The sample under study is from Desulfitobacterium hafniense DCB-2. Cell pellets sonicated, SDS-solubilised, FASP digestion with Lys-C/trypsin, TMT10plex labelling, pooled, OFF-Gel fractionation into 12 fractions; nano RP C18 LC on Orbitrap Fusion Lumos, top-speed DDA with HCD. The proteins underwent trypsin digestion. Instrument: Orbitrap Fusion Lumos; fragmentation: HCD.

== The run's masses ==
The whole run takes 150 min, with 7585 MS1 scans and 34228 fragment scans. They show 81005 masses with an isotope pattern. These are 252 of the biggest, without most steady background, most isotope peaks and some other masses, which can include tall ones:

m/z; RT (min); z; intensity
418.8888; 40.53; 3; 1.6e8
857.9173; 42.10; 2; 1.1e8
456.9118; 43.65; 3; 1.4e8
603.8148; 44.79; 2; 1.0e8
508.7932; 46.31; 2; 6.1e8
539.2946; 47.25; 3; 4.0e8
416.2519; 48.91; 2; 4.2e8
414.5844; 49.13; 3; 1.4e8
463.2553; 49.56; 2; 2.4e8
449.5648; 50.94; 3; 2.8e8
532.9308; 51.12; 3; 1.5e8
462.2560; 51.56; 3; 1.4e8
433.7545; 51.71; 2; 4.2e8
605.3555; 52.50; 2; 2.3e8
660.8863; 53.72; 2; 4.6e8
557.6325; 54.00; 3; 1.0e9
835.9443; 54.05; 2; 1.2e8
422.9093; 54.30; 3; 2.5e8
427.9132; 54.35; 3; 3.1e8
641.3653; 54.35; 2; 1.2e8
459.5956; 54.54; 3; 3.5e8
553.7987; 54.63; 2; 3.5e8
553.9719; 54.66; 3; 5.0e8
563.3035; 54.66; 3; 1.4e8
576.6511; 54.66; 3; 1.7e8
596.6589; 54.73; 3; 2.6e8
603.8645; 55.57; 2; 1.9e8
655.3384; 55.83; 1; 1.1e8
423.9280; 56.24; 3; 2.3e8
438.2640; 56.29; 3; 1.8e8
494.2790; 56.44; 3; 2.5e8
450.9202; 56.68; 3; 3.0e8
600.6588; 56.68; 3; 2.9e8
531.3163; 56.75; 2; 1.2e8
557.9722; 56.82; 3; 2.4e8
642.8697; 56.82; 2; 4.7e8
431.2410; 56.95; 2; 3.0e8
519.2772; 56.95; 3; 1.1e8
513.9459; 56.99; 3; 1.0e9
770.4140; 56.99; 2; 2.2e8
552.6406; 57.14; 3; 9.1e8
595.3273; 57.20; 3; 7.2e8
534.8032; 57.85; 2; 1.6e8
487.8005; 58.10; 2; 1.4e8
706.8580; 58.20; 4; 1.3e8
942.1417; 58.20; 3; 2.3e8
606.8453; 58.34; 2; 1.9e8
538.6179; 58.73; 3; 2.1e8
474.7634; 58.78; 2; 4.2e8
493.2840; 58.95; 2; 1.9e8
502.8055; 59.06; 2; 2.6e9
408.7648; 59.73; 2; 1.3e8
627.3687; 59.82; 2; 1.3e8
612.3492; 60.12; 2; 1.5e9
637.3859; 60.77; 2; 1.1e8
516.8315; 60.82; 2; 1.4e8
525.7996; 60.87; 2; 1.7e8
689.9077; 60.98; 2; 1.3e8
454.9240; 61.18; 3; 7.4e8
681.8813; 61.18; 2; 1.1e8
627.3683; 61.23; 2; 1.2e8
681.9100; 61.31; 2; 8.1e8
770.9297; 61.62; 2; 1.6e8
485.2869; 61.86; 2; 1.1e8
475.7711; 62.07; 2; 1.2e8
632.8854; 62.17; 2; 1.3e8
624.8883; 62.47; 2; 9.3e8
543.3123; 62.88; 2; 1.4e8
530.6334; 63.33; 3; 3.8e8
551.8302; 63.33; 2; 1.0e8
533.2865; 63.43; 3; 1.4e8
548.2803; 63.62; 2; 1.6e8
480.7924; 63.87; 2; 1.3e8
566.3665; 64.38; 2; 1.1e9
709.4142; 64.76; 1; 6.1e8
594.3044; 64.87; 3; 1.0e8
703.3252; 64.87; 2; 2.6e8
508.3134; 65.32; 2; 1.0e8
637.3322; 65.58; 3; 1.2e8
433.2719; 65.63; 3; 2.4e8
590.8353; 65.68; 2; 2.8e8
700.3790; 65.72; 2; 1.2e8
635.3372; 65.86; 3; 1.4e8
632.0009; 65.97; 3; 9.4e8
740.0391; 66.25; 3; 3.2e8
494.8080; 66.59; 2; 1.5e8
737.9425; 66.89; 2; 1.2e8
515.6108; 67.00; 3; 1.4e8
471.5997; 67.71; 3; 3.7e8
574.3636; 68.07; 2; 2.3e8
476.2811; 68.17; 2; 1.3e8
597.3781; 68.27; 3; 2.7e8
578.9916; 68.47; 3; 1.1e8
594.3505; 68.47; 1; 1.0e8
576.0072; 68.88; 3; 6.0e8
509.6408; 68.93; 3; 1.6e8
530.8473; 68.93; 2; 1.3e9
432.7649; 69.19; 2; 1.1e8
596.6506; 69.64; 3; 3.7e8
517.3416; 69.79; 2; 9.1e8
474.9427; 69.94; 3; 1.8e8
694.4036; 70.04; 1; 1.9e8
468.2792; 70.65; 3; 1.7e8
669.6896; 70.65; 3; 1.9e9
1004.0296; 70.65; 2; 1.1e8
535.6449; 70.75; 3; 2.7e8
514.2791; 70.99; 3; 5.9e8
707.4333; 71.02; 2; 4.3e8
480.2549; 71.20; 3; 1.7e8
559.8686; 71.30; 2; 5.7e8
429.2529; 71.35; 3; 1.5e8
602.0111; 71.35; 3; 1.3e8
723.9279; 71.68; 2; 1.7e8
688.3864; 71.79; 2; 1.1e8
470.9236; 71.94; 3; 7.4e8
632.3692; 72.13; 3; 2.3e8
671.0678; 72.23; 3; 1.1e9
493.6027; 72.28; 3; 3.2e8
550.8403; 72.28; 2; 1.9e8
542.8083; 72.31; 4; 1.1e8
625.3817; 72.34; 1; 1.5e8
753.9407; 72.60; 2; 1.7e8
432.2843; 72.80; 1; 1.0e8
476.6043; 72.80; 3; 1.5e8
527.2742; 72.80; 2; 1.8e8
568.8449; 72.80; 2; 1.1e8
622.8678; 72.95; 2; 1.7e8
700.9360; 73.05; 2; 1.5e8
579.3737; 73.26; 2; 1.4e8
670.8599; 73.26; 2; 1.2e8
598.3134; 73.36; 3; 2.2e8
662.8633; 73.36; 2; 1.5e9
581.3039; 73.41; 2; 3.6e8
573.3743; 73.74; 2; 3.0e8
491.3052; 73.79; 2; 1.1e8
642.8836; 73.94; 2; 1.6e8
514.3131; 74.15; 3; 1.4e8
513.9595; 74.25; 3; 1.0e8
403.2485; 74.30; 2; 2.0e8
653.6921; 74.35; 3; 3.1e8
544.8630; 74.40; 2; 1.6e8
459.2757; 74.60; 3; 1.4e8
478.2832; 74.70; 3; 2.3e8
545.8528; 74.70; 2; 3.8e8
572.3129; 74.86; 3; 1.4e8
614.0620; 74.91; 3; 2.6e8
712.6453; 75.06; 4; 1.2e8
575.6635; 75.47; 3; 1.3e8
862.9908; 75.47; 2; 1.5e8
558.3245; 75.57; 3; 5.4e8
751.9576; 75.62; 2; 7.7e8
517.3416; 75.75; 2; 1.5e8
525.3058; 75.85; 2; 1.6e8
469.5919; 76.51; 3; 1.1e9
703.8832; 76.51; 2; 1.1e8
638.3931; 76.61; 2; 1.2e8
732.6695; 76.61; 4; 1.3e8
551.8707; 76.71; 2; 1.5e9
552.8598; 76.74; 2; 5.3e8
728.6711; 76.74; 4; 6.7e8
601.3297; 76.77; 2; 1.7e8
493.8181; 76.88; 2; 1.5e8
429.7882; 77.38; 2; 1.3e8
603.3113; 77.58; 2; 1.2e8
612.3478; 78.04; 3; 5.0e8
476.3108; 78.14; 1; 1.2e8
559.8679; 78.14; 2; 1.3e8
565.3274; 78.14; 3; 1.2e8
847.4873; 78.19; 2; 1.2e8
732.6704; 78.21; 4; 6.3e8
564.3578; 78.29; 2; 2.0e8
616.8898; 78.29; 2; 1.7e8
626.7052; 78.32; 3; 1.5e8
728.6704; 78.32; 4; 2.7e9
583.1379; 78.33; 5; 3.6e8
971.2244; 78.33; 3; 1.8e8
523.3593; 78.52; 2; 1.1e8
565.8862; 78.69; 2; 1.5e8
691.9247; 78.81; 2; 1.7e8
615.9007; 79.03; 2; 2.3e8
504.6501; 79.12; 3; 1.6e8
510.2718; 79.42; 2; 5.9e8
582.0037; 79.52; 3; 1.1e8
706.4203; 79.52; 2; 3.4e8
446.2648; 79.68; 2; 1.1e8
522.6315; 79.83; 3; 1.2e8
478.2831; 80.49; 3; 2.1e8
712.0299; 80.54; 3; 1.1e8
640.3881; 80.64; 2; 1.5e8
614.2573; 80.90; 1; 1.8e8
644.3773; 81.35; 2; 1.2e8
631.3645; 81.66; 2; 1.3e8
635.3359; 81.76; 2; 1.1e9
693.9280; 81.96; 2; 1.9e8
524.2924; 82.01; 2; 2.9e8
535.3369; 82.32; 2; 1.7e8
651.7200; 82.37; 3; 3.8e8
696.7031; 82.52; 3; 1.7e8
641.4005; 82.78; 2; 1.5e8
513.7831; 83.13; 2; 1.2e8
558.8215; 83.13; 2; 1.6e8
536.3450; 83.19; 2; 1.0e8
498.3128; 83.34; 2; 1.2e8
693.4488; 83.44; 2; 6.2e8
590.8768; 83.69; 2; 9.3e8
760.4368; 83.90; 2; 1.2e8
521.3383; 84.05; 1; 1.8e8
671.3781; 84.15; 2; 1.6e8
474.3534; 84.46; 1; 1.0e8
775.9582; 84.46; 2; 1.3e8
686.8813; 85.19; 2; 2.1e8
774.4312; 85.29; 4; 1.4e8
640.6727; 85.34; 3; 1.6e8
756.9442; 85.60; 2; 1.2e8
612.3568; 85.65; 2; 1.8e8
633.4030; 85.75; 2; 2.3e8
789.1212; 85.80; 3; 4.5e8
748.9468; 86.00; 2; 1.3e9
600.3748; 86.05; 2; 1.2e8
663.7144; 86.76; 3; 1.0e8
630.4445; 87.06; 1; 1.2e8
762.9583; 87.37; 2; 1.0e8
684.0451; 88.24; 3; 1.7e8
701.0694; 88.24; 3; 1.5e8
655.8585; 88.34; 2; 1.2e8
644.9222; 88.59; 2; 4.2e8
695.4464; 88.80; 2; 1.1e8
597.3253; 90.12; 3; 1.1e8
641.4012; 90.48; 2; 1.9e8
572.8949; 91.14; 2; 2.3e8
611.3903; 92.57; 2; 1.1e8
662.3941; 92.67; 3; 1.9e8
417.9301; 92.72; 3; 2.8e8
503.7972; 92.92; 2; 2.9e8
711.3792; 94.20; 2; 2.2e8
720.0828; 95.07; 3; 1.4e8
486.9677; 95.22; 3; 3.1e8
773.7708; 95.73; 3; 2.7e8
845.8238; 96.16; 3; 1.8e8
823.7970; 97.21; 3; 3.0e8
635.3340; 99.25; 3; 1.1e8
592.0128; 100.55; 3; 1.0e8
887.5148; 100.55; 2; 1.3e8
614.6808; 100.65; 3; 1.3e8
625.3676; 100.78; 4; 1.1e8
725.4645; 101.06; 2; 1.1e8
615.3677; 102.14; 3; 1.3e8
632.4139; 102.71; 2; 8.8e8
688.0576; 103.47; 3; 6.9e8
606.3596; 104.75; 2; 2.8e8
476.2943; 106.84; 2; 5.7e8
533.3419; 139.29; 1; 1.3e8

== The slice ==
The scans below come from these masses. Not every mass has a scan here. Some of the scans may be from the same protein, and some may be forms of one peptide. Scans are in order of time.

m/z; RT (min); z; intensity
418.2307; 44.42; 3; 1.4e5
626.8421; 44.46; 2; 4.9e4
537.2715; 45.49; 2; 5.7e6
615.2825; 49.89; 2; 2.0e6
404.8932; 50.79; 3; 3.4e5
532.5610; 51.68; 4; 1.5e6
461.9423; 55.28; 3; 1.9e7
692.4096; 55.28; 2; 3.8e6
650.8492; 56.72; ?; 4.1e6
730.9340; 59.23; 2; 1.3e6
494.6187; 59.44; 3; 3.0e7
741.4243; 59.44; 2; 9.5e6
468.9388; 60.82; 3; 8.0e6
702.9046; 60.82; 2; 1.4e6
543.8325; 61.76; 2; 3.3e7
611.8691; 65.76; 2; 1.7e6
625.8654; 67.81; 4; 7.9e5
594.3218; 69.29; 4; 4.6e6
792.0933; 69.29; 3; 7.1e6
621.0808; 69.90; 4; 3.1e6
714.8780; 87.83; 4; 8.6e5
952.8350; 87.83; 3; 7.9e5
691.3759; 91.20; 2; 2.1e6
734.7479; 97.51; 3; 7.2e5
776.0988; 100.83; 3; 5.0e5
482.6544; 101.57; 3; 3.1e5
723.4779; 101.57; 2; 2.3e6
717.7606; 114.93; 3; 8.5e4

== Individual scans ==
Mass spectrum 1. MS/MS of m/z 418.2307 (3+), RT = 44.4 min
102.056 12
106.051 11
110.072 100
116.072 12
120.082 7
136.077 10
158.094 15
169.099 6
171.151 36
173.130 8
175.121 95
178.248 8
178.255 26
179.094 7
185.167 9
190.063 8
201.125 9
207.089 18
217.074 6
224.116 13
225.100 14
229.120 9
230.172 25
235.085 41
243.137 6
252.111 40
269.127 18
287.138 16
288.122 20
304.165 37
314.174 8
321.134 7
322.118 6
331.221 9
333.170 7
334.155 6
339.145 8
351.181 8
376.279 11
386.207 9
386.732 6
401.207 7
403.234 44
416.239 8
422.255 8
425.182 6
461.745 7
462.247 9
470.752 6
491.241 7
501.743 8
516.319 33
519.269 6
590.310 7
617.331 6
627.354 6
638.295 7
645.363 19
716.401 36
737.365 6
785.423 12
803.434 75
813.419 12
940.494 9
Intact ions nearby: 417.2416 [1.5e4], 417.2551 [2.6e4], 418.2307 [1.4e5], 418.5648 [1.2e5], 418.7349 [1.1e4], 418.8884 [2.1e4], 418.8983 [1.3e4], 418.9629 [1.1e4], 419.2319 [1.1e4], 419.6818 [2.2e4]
Sequence: VVNHSAELVER
Confidence in the match: secure, 99%
Protein: Methyl-accepting chemotaxis sensory transducer with Cache sensor (Dhaf_0078, B8FY42)
Interpreted peaks:
mz,ion
175.121,y1
304.165,y2
403.234,y3
516.319,y4
645.363,y5
716.401,y6
803.434,y7
940.494,y8
470.752,y8++
737.365,b7
158.094,y1-NH3
287.138,y2-NH3
386.207,y3-NH3
627.354,y5-H2O
785.423,y7-H2O
461.745,y8-H2O++
519.269,b5-H2O
590.310,b6-H2O
171.151,a2
201.125,int(VE-CO)
207.089,int(HS-H2O)
224.116,int(NH-CO)
225.100,int(HS)
229.120,int(VE)
243.137,int(EL)
252.111,int(NH)
288.122,int(SAE)
314.174,int(AEL)
321.134,int(NHS-H2O)
339.145,int(NHS)
351.181,int(VNH)
401.207,int(SAEL)
425.182,int(HSAE)
102.056,imm E
110.072,imm H
462.247,y8-H2O++ isotope

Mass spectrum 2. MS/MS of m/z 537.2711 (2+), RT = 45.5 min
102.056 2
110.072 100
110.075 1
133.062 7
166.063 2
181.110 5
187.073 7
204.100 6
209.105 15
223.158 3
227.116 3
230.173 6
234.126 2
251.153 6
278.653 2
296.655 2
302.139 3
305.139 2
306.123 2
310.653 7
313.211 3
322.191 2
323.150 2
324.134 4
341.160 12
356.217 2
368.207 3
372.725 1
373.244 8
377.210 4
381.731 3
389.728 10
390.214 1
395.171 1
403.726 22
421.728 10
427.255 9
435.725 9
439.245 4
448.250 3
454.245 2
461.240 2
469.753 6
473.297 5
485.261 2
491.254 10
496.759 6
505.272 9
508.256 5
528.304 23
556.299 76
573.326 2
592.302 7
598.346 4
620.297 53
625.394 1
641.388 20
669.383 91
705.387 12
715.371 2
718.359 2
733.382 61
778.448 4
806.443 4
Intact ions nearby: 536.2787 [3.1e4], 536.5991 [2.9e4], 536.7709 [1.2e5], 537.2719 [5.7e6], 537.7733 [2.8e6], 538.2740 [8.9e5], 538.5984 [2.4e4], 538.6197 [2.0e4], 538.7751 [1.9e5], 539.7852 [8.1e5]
Sequence: [+229.1629]-M[+15.9949]NELHAN
Confidence in the match: secure, 99%
Protein: Uncharacterized protein (Dhaf_0623, B8FV43)
Interpreted peaks:
mz,ion
133.062,y1
204.100,y2
341.160,y3
454.245,y4
377.210,b1
491.254,b2
620.297,b3
733.382,b4
435.725,b5++
187.073,y2-NH3
323.150,y3-H2O
324.134,y3-NH3
427.255,b2-CH4SO
556.299,b3-CH4SO
669.383,b4-CH4SO
715.371,b4-H2O
806.443,b5-CH4SO
592.302,a3
705.387,a4
505.272,precursor-CH4SO++
181.110,int(HA-CO)
209.105,int(HA)
223.158,int(LH-CO)
251.153,int(LH)
322.191,int(LHA)
102.056,imm E
110.072,imm H
230.173,cleaved tag

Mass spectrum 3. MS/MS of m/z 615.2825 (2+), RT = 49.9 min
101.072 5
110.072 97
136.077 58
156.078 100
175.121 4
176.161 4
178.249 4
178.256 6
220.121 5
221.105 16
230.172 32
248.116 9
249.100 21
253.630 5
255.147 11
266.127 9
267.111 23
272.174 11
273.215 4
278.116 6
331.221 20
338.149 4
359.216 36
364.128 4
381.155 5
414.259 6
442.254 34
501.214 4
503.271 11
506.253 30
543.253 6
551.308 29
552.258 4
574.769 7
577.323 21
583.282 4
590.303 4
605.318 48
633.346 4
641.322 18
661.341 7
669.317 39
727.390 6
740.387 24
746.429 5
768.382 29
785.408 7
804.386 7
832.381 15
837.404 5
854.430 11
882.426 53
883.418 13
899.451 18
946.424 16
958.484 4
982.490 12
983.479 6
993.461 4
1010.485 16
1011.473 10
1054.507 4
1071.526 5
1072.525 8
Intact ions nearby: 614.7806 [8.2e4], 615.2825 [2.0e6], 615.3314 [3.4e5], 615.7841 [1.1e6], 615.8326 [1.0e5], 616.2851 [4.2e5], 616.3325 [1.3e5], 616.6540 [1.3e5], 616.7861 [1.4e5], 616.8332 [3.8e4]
Sequence: [+229.1629]-EM[+15.9949]YYNQH
Confidence in the match: secure, 99%
Protein: Methyl-accepting chemotaxis sensory transducer with Cache sensor (Dhaf_0078, B8FY42)
Interpreted peaks:
mz,ion
156.078,y1
359.216,b1
506.253,b2
669.317,b3
832.381,b4
946.424,b5
266.127,y2-H2O
267.111,y2-NH3
381.155,y3-NH3
442.254,b2-CH4SO
605.318,b3-CH4SO
768.382,b4-CH4SO
882.426,b5-CH4SO
1010.485,b6-CH4SO
331.221,a1
641.322,a3
804.386,a4
583.282,precursor-CH4SO++
278.116,int(YN)
101.072,imm Q
110.072,imm H
136.077,imm Y
230.172,cleaved tag

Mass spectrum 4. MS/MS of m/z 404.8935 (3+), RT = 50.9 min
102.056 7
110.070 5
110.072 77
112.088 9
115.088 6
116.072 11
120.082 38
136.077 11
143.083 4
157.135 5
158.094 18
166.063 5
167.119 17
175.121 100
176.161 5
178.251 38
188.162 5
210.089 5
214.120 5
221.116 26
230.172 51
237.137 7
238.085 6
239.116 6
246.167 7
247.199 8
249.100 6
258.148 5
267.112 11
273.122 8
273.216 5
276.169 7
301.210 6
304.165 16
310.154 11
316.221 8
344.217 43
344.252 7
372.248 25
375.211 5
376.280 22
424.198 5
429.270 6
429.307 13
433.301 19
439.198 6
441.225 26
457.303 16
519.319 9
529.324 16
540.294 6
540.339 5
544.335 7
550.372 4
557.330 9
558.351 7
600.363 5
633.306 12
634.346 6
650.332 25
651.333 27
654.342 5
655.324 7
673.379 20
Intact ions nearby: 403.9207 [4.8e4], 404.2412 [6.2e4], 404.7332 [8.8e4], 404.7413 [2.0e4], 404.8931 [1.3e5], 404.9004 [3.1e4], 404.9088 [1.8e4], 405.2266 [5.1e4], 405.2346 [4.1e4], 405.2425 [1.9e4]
Sequence: [+229.1629]-NLTDVHER
Confidence in the match: secure, 99%
Protein: Propeptide PepSY amd peptidase M4 (Dhaf_4848, B8G0A7)
Interpreted peaks:
mz,ion
175.121,y1
304.165,y2
441.225,y3
221.116,y3++
540.294,y4
655.324,y5
344.217,b1
457.303,b2
558.351,b3
673.379,b4
158.094,y1-NH3
424.198,y3-NH3
540.339,b3-H2O
316.221,a1
429.307,a2
237.137,int(VH)
239.116,int(HE-CO)
249.100,int(HE-H2O)
267.112,int(HE)
102.056,imm E
110.072,imm H
112.088,imm R-NH3
230.172,cleaved tag

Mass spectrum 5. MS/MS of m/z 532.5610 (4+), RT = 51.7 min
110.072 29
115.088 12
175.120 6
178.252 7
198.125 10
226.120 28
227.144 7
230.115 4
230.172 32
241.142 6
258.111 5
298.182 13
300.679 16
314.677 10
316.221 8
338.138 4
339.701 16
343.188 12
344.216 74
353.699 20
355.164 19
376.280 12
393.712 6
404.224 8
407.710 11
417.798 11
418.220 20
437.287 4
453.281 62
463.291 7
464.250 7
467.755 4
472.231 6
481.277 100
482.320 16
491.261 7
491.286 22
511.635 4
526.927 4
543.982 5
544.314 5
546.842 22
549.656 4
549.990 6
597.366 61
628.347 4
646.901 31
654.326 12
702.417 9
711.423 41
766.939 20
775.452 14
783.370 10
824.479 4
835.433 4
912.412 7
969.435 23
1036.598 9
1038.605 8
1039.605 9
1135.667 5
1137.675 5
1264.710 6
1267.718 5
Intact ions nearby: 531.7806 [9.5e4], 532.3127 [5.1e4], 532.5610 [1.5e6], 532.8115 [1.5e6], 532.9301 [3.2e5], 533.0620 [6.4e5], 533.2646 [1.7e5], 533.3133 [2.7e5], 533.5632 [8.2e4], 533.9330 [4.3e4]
Sequence: [+229.1629]-NHPQEVTEETK[+229.1629]K[+229.1629]
Confidence in the match: secure, 99%
Protein: Lysine 2,3-aminomutase YodO family protein (Dhaf_1337, B8G275)
Interpreted peaks:
mz,ion
376.280,y1
417.798,y3++
482.320,y4++
546.842,y5++
597.366,y6++
646.901,y7++
711.423,y8++
775.452,y9++
549.656,y10+++
344.216,b1
481.277,b2
241.142,b2++
353.699,b4++
835.433,b5
418.220,b5++
467.755,b6++
702.417,y8-H2O++
766.939,y9-NH3++
464.250,b2-NH3
316.221,a1
453.281,a2
198.125,int(PQ-CO)
226.120,int(PQ)
230.115,int(QE-CO)
258.111,int(QE)
355.164,int(PQE)
110.072,imm H
230.172,cleaved tag
549.990,y10+++ isotope

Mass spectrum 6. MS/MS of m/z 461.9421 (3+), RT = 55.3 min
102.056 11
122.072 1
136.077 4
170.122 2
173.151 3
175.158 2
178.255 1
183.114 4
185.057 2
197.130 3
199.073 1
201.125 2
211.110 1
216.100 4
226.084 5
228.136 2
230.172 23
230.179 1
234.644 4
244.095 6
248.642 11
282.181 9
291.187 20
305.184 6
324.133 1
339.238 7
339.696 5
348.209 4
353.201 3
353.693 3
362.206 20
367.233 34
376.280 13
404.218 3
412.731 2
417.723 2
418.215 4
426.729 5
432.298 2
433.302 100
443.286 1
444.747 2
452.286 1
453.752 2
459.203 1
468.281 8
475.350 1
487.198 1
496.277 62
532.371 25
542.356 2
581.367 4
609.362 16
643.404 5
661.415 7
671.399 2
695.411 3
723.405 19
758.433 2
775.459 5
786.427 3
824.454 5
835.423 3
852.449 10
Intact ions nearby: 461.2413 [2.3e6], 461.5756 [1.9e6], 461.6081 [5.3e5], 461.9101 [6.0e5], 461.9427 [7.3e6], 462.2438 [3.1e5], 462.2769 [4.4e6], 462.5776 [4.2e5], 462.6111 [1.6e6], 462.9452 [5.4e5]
Sequence: [+229.1629]-HEINEVGK[+229.1629]
Confidence in the match: secure, 99%
Protein: Lysine 2,3-aminomutase YodO family protein (Dhaf_1337, B8G275)
Interpreted peaks:
mz,ion
376.280,y1
433.302,y2
532.371,y3
661.415,y4
775.459,y5
367.233,b1
496.277,b2
248.642,b2++
609.362,b3
305.184,b3++
723.405,b4
362.206,b4++
852.449,b5
426.729,b5++
643.404,y4-H2O
758.433,y5-NH3
353.201,b4-H2O++
353.693,b4-NH3++
835.423,b5-NH3
417.723,b5-H2O++
418.215,b5-NH3++
339.238,a1
468.281,a2
581.367,a3
695.411,a4
824.454,a5
216.100,int(NE-CO)
226.084,int(NE-H2O)
228.136,int(IN)
244.095,int(NE)
102.056,imm E
230.172,cleaved tag

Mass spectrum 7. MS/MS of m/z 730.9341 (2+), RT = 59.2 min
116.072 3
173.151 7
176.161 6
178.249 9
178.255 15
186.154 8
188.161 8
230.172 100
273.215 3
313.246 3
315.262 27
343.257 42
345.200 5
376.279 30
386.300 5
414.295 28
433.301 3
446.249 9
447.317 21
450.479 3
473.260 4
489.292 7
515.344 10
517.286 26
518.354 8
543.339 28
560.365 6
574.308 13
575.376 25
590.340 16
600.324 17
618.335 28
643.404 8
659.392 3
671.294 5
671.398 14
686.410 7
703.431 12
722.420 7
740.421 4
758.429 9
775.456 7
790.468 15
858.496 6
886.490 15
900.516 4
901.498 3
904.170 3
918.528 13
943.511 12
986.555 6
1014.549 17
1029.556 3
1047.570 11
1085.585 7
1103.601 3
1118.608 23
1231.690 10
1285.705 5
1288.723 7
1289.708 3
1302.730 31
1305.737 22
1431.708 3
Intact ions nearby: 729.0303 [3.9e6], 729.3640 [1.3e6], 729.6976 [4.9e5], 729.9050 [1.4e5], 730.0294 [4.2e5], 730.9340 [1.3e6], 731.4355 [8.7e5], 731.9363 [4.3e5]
Sequence: [+229.1629]-LAEQSQGAAK[+229.1629]
Confidence in the match: secure, 99%
Protein: Methyl-accepting chemotaxis sensory transducer with Cache sensor (Dhaf_0078, B8FY42)
Interpreted peaks:
mz,ion
376.279,y1
447.317,y2
518.354,y3
575.376,y4
703.431,y5
790.468,y6
918.528,y7
1047.570,y8
1118.608,y9
343.257,b1
414.295,b2
543.339,b3
671.398,b4
758.429,b5
886.490,b6
943.511,b7
1014.549,b8
1085.585,b9
686.410,y5-NH3
900.516,y7-H2O
901.498,y7-NH3
1029.556,y8-H2O
740.421,b5-H2O
315.262,a1
386.300,a2
515.344,a3
643.404,a4
858.496,a6
986.555,a8
722.420,precursor-NH3++
230.172,cleaved tag

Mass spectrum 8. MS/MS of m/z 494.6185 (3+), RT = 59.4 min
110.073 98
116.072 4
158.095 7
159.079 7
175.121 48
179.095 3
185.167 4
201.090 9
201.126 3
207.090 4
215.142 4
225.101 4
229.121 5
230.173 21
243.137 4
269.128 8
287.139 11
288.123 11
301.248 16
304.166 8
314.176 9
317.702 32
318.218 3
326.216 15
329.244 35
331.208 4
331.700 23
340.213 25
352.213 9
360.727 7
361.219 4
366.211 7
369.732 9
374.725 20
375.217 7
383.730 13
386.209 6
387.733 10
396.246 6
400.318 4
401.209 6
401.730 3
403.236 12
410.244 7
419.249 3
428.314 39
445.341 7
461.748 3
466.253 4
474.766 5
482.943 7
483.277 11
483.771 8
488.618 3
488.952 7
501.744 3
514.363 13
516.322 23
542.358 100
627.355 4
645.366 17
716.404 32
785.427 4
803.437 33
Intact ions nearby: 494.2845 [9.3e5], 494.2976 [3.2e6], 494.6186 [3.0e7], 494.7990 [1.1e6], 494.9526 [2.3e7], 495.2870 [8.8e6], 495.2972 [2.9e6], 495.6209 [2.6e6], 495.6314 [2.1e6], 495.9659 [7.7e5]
Compared with scan 1, the neutral mass is about 229.16 Da heavier. Shared peaks include scan 1's y1, y2, y3, y4, y5, y6 and y7.
Sequence: [+229.1629]-VVNHSAELVER
Confidence in the match: secure, 99%
Protein: Methyl-accepting chemotaxis sensory transducer with Cache sensor (Dhaf_0078, B8FY42)
Interpreted peaks:
mz,ion
175.121,y1
304.166,y2
403.236,y3
516.322,y4
645.366,y5
716.404,y6
803.437,y7
329.244,b1
428.314,b2
542.358,b3
340.213,b4++
383.730,b5++
419.249,b6++
483.771,b7++
158.095,y1-NH3
287.139,y2-NH3
386.209,y3-NH3
627.355,y5-H2O
785.427,y7-H2O
461.748,y8-H2O++
331.208,b4-H2O++
331.700,b4-NH3++
374.725,b5-H2O++
375.217,b5-NH3++
410.244,b6-H2O++
474.766,b7-H2O++
301.248,a1
400.318,a2
514.363,a3
488.618,precursor-H2O+++
159.079,int(SA)
201.090,int(AE)
201.126,int(VE-CO)
207.090,int(HS-H2O)
215.142,int(EL-CO)
225.101,int(HS)
229.121,int(VE)
243.137,int(EL)
288.123,int(SAE)
314.176,int(AEL)
401.209,int(SAEL)
110.073,imm H
230.173,cleaved tag

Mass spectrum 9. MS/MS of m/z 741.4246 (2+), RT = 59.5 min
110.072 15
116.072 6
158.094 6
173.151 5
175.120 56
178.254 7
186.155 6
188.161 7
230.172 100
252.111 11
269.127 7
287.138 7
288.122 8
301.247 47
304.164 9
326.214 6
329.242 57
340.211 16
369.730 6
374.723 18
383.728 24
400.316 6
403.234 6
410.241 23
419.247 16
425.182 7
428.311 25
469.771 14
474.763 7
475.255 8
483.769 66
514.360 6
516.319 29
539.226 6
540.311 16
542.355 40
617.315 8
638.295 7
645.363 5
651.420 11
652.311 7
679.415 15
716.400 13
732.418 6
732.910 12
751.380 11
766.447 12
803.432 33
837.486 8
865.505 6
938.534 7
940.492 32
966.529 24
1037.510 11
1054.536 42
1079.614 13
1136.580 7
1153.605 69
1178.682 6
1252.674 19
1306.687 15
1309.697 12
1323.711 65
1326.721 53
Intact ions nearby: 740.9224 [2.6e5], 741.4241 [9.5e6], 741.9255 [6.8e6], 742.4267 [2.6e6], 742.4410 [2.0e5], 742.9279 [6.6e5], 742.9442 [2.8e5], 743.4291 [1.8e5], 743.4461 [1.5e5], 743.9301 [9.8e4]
Same neutral mass as scan 8, in a different charge state and at about the same time. Recurring here: that scan's b7++, y1, y2, y3, y4, y5, y6 and y7.
Sequence: [+229.1629]-VVNHSAELVER
Confidence in the match: secure, 99%
Protein: Methyl-accepting chemotaxis sensory transducer with Cache sensor (Dhaf_0078, B8FY42)
Interpreted peaks:
mz,ion
175.120,y1
304.164,y2
403.234,y3
516.319,y4
645.363,y5
716.400,y6
803.432,y7
940.492,y8
1054.536,y9
1153.605,y10
329.242,b1
428.311,b2
542.355,b3
679.415,b4
766.447,b5
383.728,b5++
837.486,b6
419.247,b6++
966.529,b7
483.769,b7++
1079.614,b8
540.311,b8++
1178.682,b9
158.094,y1-NH3
287.138,y2-NH3
1037.510,y9-NH3
1136.580,y10-NH3
374.723,b5-H2O++
410.241,b6-H2O++
474.763,b7-H2O++
475.255,b7-NH3++
301.247,a1
400.316,a2
514.360,a3
651.420,a4
938.534,a7
732.418,precursor-H2O++
732.910,precursor-NH3++
252.111,int(NH)
288.122,int(SAE)
425.182,int(HSAE)
110.072,imm H
230.172,cleaved tag

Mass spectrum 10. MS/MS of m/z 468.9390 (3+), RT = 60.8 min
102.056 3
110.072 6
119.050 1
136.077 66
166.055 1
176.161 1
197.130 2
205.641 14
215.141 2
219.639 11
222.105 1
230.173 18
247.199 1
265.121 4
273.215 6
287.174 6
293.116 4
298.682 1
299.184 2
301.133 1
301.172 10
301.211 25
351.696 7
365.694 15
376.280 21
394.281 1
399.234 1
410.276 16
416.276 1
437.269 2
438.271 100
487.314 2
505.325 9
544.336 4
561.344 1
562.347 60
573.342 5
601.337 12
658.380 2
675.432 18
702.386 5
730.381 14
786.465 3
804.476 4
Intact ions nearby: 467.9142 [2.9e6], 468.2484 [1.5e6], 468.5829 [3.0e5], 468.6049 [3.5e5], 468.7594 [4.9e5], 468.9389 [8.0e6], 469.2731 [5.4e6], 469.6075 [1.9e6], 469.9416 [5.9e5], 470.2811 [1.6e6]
Sequence: [+229.1629]-AHYEIGEK[+229.1629]
Confidence in the match: secure, 99%
Protein: Serine--tRNA ligase (serS, B8FXX3)
Interpreted peaks:
mz,ion
376.280,y1
505.325,y2
562.347,y3
675.432,y4
804.476,y5
301.211,b1
438.271,b2
219.639,b2++
601.337,b3
301.172,b3++
730.381,b4
365.694,b4++
487.314,y2-H2O
544.336,y3-H2O
786.465,y5-H2O
273.215,a1
410.276,a2
573.342,a3
702.386,a4
265.121,int(YE-CO)
293.116,int(YE)
301.133,int(HY)
102.056,imm E
110.072,imm H
136.077,imm Y
230.173,cleaved tag

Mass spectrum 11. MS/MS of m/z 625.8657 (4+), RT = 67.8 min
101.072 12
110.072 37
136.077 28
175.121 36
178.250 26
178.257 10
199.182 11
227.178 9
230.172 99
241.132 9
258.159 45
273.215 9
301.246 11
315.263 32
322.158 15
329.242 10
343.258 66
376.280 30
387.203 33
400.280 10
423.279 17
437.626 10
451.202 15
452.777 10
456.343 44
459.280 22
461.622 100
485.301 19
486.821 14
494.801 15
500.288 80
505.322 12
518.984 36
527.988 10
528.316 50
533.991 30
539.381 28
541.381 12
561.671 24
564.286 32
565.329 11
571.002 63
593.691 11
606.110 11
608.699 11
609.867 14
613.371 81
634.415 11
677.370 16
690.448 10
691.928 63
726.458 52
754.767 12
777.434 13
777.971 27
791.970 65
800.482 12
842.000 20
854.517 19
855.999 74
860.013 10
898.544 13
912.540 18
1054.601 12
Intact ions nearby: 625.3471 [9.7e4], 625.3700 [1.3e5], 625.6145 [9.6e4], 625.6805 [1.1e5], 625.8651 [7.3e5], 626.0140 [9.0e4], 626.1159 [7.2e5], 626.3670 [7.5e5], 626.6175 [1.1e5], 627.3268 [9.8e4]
Sequence: [+229.1629]-K[+229.1629]K[+229.1629]HGEDAEQLILEM[+15.9949]R
Confidence in the match: secure, 99%
Protein: Serine--tRNA ligase (serS, B8FXX3)
Interpreted peaks:
mz,ion
175.121,y1
322.158,y2
451.202,y3
564.286,y4
677.370,y5
541.381,b3++
634.415,b5++
423.279,b5+++
691.928,b6++
461.622,b6+++
485.301,b7+++
791.970,b8++
528.316,b8+++
855.999,b9++
571.002,b9+++
912.540,b10++
608.699,b10+++
258.159,y2-CH4SO
387.203,y3-CH4SO
500.288,y4-CH4SO
613.371,y5-CH4SO
726.458,y6-CH4SO
854.517,y7-CH4SO
1054.601,y9-CH4SO
609.867,precursor-CH4SO++++
101.072,imm Q
110.072,imm H
230.172,cleaved tag

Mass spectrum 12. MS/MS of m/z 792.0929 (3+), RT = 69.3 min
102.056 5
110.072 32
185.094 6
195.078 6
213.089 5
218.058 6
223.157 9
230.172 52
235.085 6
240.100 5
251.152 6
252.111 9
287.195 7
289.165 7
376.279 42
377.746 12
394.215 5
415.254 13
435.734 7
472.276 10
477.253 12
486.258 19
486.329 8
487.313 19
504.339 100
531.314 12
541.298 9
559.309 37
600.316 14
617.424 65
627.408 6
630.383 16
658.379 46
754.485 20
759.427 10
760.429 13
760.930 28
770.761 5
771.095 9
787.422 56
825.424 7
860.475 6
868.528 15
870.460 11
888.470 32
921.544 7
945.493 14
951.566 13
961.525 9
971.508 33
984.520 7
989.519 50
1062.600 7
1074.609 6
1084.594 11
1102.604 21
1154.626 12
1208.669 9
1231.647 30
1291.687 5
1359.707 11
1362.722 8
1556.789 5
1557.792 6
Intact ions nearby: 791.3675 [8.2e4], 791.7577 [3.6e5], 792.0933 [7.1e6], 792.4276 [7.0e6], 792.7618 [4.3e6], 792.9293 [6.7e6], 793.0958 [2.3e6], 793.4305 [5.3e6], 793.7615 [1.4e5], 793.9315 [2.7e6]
Sequence: [+229.1629]-GQGSVETTIEQM[+15.9949]NHIQK[+229.1629]
Confidence in the match: secure, 99%
Protein: Methyl-accepting chemotaxis sensory transducer with Cache sensor (Dhaf_0078, B8FY42)
Interpreted peaks:
mz,ion
376.279,y1
504.339,y2
617.424,y3
754.485,y4
377.746,y4++
868.528,y5
287.195,b1
415.254,b2
472.276,b3
559.309,b4
658.379,b5
787.422,b6
888.470,b7
989.519,b8
1102.604,b9
1231.647,b10
1359.707,b11
486.329,y2-H2O
487.313,y2-NH3
951.566,y6-CH4SO
1208.669,y8-CH4SO
541.298,b4-H2O
870.460,b7-H2O
971.508,b8-H2O
1084.594,b9-H2O
1556.789,b13-CH4SO
531.314,a4
630.383,a5
759.427,a6
860.475,a7
961.525,a8
1074.609,a9
770.761,precursor-CH4SO+++
223.157,int(HI-CO)
251.152,int(HI)
252.111,int(NH)
102.056,imm E
110.072,imm H
230.172,cleaved tag
771.095,precursor-CH4SO+++ isotope
1557.792,b13-CH4SO isotope

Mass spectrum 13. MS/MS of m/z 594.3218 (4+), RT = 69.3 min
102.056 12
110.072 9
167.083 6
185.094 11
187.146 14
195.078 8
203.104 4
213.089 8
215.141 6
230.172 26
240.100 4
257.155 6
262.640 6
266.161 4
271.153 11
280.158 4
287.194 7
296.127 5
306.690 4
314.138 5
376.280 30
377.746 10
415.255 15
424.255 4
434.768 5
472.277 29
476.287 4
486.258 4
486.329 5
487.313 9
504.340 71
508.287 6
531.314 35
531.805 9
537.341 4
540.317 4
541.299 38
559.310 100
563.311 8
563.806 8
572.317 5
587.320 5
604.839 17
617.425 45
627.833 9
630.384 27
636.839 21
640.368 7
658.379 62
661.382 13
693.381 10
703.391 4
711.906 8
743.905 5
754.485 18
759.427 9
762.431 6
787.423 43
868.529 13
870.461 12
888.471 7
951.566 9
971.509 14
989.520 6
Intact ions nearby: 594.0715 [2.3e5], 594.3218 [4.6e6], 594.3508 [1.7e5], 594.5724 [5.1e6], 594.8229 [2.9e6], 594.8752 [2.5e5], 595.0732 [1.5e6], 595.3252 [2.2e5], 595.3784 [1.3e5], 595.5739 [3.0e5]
Same neutral mass as scan 12, in a different charge state and at about the same time. Recurring here: scan 12's b7, b8, y1, y2, y3, y4, y4++ and y5.
Sequence: [+229.1629]-GQGSVETTIEQM[+15.9949]NHIQK[+229.1629]
Confidence in the match: secure, 99%
Protein: Methyl-accepting chemotaxis sensory transducer with Cache sensor (Dhaf_0078, B8FY42)
Interpreted peaks:
mz,ion
376.280,y1
504.340,y2
617.425,y3
754.485,y4
377.746,y4++
868.529,y5
434.768,y5++
508.287,y6++
572.317,y7++
636.839,y8++
693.381,y9++
743.905,y10++
287.194,b1
415.255,b2
472.277,b3
559.310,b4
658.379,b5
787.423,b6
888.471,b7
989.520,b8
486.329,y2-H2O
487.313,y2-NH3
951.566,y6-CH4SO
476.287,y6-CH4SO++
540.317,y7-CH4SO++
563.806,y7-NH3++
604.839,y8-CH4SO++
627.833,y8-H2O++
661.382,y9-CH4SO++
711.906,y10-CH4SO++
541.299,b4-H2O
640.368,b5-H2O
870.461,b7-H2O
971.509,b8-H2O
531.314,a4
630.384,a5
759.427,a6
185.094,int(TT-H2O)
187.146,int(TI-CO)
203.104,int(TT)
215.141,int(TI)
102.056,imm E
110.072,imm H
230.172,cleaved tag

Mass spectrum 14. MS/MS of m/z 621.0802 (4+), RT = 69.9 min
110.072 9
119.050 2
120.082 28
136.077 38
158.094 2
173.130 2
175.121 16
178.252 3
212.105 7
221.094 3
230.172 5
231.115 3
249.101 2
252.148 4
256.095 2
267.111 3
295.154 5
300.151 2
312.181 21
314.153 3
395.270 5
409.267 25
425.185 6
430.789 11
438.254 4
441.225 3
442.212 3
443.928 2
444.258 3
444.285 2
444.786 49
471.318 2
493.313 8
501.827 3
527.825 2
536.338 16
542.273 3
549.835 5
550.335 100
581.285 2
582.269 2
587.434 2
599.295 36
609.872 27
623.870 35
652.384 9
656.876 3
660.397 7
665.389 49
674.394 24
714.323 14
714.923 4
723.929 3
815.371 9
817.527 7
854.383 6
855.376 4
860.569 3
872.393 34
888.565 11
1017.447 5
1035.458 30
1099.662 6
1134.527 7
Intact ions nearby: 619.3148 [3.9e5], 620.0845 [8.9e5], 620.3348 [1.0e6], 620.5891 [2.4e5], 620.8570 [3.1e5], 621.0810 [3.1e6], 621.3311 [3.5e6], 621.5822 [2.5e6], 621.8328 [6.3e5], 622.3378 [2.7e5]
Sequence: [+229.1629]-K[+229.1629]TEAPNFTVYGTDGTEHR
Confidence in the match: secure, 99%
Protein: Alkyl hydroperoxide reductase/ Thiol specific antioxidant/ Mal allergen (Dhaf_2283, B8FSV3)
Interpreted peaks:
mz,ion
175.121,y1
312.181,y2
441.225,y3
542.273,y4
599.295,y5
300.151,y5++
714.323,y6
815.371,y7
872.393,y8
1035.458,y9
1134.527,y10
587.434,b1
817.527,b3
409.267,b3++
888.565,b4
444.786,b4++
493.313,b5++
1099.662,b6
550.335,b6++
623.870,b7++
674.394,b8++
723.929,b9++
158.094,y1-NH3
295.154,y2-NH3
581.285,y5-H2O
582.269,y5-NH3
854.383,y8-H2O
855.376,y8-NH3
1017.447,y9-H2O
665.389,b8-H2O++
714.923,b9-H2O++
860.569,a4
212.105,int(PN)
221.094,int(YG)
249.101,int(EH-H2O)
267.111,int(EH)
425.185,int(GTEH)
110.072,imm H
120.082,imm F
136.077,imm Y
230.172,cleaved tag

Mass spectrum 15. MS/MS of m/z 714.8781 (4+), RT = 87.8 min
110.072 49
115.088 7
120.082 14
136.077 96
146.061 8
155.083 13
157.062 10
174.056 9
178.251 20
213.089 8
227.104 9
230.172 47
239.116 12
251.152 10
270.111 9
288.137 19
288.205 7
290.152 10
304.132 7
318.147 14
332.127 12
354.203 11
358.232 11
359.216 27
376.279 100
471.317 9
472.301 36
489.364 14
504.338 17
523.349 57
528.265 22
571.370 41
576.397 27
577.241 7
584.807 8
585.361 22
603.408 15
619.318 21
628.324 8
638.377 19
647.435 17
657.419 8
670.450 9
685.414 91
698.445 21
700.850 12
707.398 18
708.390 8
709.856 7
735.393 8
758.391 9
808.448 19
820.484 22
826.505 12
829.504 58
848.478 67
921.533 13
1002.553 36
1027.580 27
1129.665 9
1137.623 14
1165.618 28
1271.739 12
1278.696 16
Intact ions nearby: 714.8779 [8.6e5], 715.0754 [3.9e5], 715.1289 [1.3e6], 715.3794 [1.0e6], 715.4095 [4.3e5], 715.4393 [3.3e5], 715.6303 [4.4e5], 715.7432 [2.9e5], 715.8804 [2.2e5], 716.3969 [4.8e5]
Sequence: [+229.1629]-M[+15.9949]NELHANISYLNTADYNASIK[+229.1629]
Confidence in the match: probable, 90%
Protein: Uncharacterized protein (Dhaf_0623, B8FV43)
Interpreted peaks:
mz,ion
376.279,y1
489.364,y2
576.397,y3
647.435,y4
528.265,b7++
584.807,b8++
628.324,b9++
709.856,b10++
619.318,b9-H2O++
700.850,b10-H2O++
110.072,imm H
136.077,imm Y
230.172,cleaved tag

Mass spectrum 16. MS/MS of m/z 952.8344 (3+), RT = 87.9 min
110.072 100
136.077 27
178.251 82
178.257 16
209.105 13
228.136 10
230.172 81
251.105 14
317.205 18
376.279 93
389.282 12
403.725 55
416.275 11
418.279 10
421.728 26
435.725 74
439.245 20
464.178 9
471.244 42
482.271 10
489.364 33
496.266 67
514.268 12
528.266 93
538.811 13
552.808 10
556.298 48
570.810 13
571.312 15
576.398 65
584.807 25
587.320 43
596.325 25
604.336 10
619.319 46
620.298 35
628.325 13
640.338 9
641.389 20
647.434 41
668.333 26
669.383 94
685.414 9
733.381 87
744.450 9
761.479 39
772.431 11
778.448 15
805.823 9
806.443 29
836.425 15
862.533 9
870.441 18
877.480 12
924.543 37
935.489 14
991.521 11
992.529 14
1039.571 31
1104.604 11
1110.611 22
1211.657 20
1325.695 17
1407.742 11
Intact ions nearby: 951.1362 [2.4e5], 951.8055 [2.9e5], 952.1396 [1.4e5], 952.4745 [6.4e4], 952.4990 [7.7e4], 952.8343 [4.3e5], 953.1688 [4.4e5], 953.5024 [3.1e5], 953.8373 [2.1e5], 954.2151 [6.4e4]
Same neutral mass as scan 15, in a different charge state and at about the same time. The peaks in common include scan 15's b7++, b8++, b9++, y1, y2, y3 and y4.
Sequence: [+229.1629]-M[+15.9949]NELHANISYLNTADYNASIK[+229.1629]
Confidence in the match: secure, 99%
Protein: Uncharacterized protein (Dhaf_0623, B8FV43)
Interpreted peaks:
mz,ion
376.279,y1
489.364,y2
576.398,y3
647.434,y4
761.479,y5
924.543,y6
1039.571,y7
1110.611,y8
1211.657,y9
1325.695,y10
620.298,b3
733.381,b4
870.441,b5
435.725,b5++
471.244,b6++
528.266,b7++
584.807,b8++
628.325,b9++
744.450,y5-NH3
836.425,y13-NH3++
556.298,b3-CH4SO
669.383,b4-CH4SO
806.443,b5-CH4SO
877.480,b6-CH4SO
991.521,b7-CH4SO
1104.604,b8-CH4SO
619.319,b9-H2O++
209.105,int(HA)
228.136,int(NI)
251.105,int(SY)
464.178,int(ADYN)
110.072,imm H
136.077,imm Y
230.172,cleaved tag
992.529,b7-CH4SO isotope

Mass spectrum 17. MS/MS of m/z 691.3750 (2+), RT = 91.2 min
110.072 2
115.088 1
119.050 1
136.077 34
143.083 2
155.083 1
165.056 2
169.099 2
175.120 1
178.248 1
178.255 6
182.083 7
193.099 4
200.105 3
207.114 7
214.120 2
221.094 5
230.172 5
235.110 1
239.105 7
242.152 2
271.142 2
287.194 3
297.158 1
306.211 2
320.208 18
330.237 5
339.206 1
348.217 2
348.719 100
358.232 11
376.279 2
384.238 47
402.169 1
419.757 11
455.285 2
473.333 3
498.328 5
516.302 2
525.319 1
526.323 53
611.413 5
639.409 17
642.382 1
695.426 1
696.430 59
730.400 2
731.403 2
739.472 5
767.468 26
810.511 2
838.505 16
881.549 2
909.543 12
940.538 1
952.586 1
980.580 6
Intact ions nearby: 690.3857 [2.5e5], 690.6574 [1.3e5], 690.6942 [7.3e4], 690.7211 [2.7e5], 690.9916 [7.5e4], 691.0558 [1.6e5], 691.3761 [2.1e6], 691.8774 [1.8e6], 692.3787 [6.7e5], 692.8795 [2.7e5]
Sequence: [+229.1629]-GAPAIGAAAAYGY
Confidence in the match: secure, 99%
Protein: Methylthioribose-1-phosphate isomerase (mtnA, B8FRM1)
Interpreted peaks:
mz,ion
182.083,y1
239.105,y2
402.169,y3
287.194,b1
358.232,b2
455.285,b3
526.323,b4
639.409,b5
696.430,b6
767.468,b7
838.505,b8
909.543,b9
980.580,b10
221.094,y2-H2O
330.237,a2
498.328,a4
611.413,a5
739.472,a7
810.511,a8
881.549,a9
952.586,a10
115.088,int(AA-CO)
143.083,int(AA)
169.099,int(AP)
200.105,int(GAA)
207.114,int(AY-CO)
214.120,int(AAA)
235.110,int(AY)
242.152,int(AIG)
271.142,int(GAAA)
339.206,int(PAIG)
136.077,imm Y
230.172,cleaved tag

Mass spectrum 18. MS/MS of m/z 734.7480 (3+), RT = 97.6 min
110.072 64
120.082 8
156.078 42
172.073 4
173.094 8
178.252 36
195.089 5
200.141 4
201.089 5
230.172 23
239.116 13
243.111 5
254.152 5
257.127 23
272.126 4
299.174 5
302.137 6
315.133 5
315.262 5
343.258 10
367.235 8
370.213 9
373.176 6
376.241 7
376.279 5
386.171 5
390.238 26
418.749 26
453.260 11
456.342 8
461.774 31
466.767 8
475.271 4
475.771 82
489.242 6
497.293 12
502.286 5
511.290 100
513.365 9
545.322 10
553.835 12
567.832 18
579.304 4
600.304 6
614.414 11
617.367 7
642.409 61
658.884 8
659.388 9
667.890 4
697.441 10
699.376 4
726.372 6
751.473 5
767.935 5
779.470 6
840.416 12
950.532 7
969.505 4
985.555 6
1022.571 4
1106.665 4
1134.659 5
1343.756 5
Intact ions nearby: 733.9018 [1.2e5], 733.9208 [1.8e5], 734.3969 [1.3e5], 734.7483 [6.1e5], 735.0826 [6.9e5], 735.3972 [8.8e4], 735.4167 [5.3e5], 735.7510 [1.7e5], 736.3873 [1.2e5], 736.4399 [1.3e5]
Sequence: [+229.1629]-LIGEHGNAIVTAEANILTH
Confidence in the match: secure, 99%
Protein: Methylthioribose-1-phosphate isomerase (mtnA, B8FRM1)
Interpreted peaks:
mz,ion
156.078,y1
257.127,y2
370.213,y3
299.174,y5++
969.505,y9
343.258,b1
456.342,b2
513.365,b3
642.409,b4
779.470,b5
390.238,b5++
418.749,b6++
950.532,b7
475.771,b7++
511.290,b8++
1134.659,b9
567.832,b9++
617.367,b10++
667.890,b11++
767.935,b13++
239.116,y2-H2O
466.767,b7-H2O++
502.286,b8-H2O++
658.884,b11-H2O++
315.262,a1
614.414,a4
751.473,a5
1106.665,a9
172.073,int(GN)
173.094,int(TA)
195.089,int(HG)
201.089,int(AE)
243.111,int(GNA)
272.126,int(AEA)
302.137,int(TAE)
315.133,int(EAN)
373.176,int(TAEA)
386.171,int(AEAN)
110.072,imm H
230.172,cleaved tag
659.388,b11-H2O++ isotope

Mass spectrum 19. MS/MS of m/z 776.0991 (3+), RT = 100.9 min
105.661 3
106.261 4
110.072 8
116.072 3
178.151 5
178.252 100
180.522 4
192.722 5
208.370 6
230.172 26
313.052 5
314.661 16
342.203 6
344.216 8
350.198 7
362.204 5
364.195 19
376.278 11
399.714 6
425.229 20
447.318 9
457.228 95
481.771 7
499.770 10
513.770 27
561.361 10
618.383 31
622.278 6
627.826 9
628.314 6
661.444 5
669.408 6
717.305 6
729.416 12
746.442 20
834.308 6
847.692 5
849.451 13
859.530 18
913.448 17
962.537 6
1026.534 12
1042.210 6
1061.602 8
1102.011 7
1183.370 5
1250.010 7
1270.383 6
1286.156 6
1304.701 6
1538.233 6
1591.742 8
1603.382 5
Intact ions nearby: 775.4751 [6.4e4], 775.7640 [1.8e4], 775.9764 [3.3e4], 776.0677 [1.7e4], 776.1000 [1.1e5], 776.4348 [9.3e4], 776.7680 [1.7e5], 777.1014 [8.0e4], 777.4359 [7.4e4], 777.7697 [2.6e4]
Sequence: [+229.1629]-M[+15.9949]HNVADLVENVIQGNAK[+229.1629]
Confidence in the match: secure, 99%
Protein: Cobalamin B12-binding domain protein (Dhaf_0195, B8FZI0)
Interpreted peaks:
mz,ion
376.278,y1
447.318,y2
561.361,y3
618.383,y4
746.442,y5
859.530,y6
628.314,b3
314.661,b3++
364.195,b4++
399.714,b5++
913.448,b6
457.228,b6++
1026.534,b7
513.770,b7++
627.826,b9++
729.416,y5-NH3
849.451,b6-CH4SO
962.537,b7-CH4SO
1061.602,b8-CH4SO
1304.701,b10-CH4SO
342.203,int(LVE)
110.072,imm H
230.172,cleaved tag

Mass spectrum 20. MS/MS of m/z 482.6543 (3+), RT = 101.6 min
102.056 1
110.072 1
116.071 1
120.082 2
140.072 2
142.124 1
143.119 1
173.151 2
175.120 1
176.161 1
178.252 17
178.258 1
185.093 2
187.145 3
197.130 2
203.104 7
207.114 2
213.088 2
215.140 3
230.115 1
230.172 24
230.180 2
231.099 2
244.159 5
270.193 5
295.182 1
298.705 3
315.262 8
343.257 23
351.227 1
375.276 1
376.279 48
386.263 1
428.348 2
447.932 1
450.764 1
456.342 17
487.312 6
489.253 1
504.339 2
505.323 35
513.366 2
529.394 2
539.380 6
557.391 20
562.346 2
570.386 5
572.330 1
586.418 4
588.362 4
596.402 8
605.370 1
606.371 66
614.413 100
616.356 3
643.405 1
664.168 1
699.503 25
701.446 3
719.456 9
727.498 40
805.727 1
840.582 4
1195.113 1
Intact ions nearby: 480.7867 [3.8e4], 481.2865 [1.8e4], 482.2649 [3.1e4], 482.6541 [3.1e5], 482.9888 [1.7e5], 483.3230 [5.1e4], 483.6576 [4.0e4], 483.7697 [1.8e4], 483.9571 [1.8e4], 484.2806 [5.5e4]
Sequence: [+229.1629]-LITGIITEK[+229.1629]
Confidence in the match: secure, 99%
Protein: Methylthioribose-1-phosphate isomerase (mtnA, B8FRM1)
Interpreted peaks:
mz,ion
376.279,y1
505.323,y2
606.371,y3
719.456,y4
343.257,b1
456.342,b2
557.391,b3
614.413,b4
727.498,b5
840.582,b6
487.312,y2-H2O
244.159,y2-H2O++
588.362,y3-H2O
701.446,y4-H2O
351.227,y4-H2O++
539.380,b3-H2O
596.402,b4-H2O
315.262,a1
428.348,a2
529.394,a3
586.418,a4
699.503,a5
187.145,int(IT-CO)
197.130,int(IT-H2O)
203.104,int(TE-CO)
213.088,int(TE-H2O)
215.140,int(IT)
231.099,int(TE)
102.056,imm E
230.172,cleaved tag

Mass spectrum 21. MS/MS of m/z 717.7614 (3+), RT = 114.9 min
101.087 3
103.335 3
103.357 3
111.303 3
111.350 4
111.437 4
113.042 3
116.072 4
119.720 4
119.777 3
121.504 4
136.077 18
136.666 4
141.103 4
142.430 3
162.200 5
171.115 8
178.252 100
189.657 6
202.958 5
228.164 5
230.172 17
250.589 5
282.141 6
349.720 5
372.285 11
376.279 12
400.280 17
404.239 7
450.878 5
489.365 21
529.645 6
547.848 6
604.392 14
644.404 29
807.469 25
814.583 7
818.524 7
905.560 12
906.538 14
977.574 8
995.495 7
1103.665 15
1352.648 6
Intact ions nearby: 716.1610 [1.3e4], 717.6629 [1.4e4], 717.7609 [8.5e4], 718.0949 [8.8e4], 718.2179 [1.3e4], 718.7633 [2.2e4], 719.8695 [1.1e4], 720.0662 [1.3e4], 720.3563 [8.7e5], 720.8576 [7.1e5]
Sequence: [+229.1629]-GIPFYVAAPTSTIDLK[+229.1629]
Confidence in the match: secure, 99%
Protein: Methylthioribose-1-phosphate isomerase (mtnA, B8FRM1)
Interpreted peaks:
mz,ion
376.279,y1
489.365,y2
604.392,y3
818.524,y5
905.560,y6
1103.665,y8
400.280,b2
644.404,b4
807.469,b5
906.538,b6
977.574,b7
372.285,a2
171.115,int(VA)
136.077,imm Y
230.172,cleaved tag

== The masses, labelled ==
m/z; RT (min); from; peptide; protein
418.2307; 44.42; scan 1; VVNHSAELVER; Methyl-accepting chemotaxis sensory transducer with Cache sensor (B8FY42)
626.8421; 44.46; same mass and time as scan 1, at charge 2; VVNHSAELVER; Methyl-accepting chemotaxis sensory transducer with Cache sensor (B8FY42)
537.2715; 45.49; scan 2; [+229.1629]-M[+15.9949]NELHAN; Uncharacterized protein (B8FV43)
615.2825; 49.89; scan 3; [+229.1629]-EM[+15.9949]YYNQH; Methyl-accepting chemotaxis sensory transducer with Cache sensor (B8FY42)
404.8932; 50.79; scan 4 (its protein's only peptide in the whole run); [+229.1629]-NLTDVHER; Propeptide PepSY amd peptidase M4 (B8G0A7) (rests on one peptide)
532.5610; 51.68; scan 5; [+229.1629]-NHPQEVTEETK[+229.1629]K[+229.1629]; Lysine 2,3-aminomutase YodO family protein (B8G275)
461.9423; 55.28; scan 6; [+229.1629]-HEINEVGK[+229.1629]; Lysine 2,3-aminomutase YodO family protein (B8G275)
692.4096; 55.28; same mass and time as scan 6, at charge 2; [+229.1629]-HEINEVGK[+229.1629]; Lysine 2,3-aminomutase YodO family protein (B8G275)
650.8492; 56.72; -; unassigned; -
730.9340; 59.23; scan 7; [+229.1629]-LAEQSQGAAK[+229.1629]; Methyl-accepting chemotaxis sensory transducer with Cache sensor (B8FY42)
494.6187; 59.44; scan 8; [+229.1629]-VVNHSAELVER; Methyl-accepting chemotaxis sensory transducer with Cache sensor (B8FY42)
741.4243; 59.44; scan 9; [+229.1629]-VVNHSAELVER; Methyl-accepting chemotaxis sensory transducer with Cache sensor (B8FY42)
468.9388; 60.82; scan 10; [+229.1629]-AHYEIGEK[+229.1629]; serS
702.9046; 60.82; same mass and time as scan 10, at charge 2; [+229.1629]-AHYEIGEK[+229.1629]; serS
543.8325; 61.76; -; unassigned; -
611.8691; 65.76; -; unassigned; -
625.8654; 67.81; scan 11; [+229.1629]-K[+229.1629]K[+229.1629]HGEDAEQLILEM[+15.9949]R; serS
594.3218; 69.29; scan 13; [+229.1629]-GQGSVETTIEQM[+15.9949]NHIQK[+229.1629]; Methyl-accepting chemotaxis sensory transducer with Cache sensor (B8FY42)
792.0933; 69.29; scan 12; [+229.1629]-GQGSVETTIEQM[+15.9949]NHIQK[+229.1629]; Methyl-accepting chemotaxis sensory transducer with Cache sensor (B8FY42)
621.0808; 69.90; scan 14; [+229.1629]-K[+229.1629]TEAPNFTVYGTDGTEHR; Alkyl hydroperoxide reductase/ Thiol specific antioxidant/ Mal allergen (B8FSV3)
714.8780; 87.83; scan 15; [+229.1629]-M[+15.9949]NELHANISYLNTADYNASIK[+229.1629]; Uncharacterized protein (B8FV43)
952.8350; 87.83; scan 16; [+229.1629]-M[+15.9949]NELHANISYLNTADYNASIK[+229.1629]; Uncharacterized protein (B8FV43)
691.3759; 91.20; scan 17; [+229.1629]-GAPAIGAAAAYGY; mtnA
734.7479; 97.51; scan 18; [+229.1629]-LIGEHGNAIVTAEANILTH; mtnA
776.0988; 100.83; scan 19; [+229.1629]-M[+15.9949]HNVADLVENVIQGNAK[+229.1629]; Cobalamin B12-binding domain protein (B8FZI0)
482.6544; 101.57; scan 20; [+229.1629]-LITGIITEK[+229.1629]; mtnA
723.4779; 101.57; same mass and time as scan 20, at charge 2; [+229.1629]-LITGIITEK[+229.1629]; mtnA
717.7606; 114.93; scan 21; [+229.1629]-GIPFYVAAPTSTIDLK[+229.1629]; mtnA

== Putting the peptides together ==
- Scans 1, 3, 7, 8, 9, 12 and 13: 4 peptides of Methyl-accepting chemotaxis sensory transducer with Cache sensor (Dhaf_0078, B8FY42). These scans cover residues 196-202, 369-396 and 449-458 of its 588 residues.
- Scans 2, 15 and 16: 2 peptides of Uncharacterized protein (Dhaf_0623, B8FV43). These scans cover residues 302-322 of its 339 residues.
- Scans 5 and 6: 2 peptides of Lysine 2,3-aminomutase YodO family protein (Dhaf_1337, B8G275). These scans cover residues 92-99 and 277-288 of its 413 residues.
- Scans 10 and 11: 2 peptides of Serine--tRNA ligase (serS, B8FXX3). These scans cover residues 62-76 and 138-145 of its 421 residues.
- Scans 17, 18, 20 and 21: 4 peptides of Methylthioribose-1-phosphate isomerase (mtnA, B8FRM1). These scans cover residues 45-57, 136-154, 260-275 and 319-327 of its 345 residues.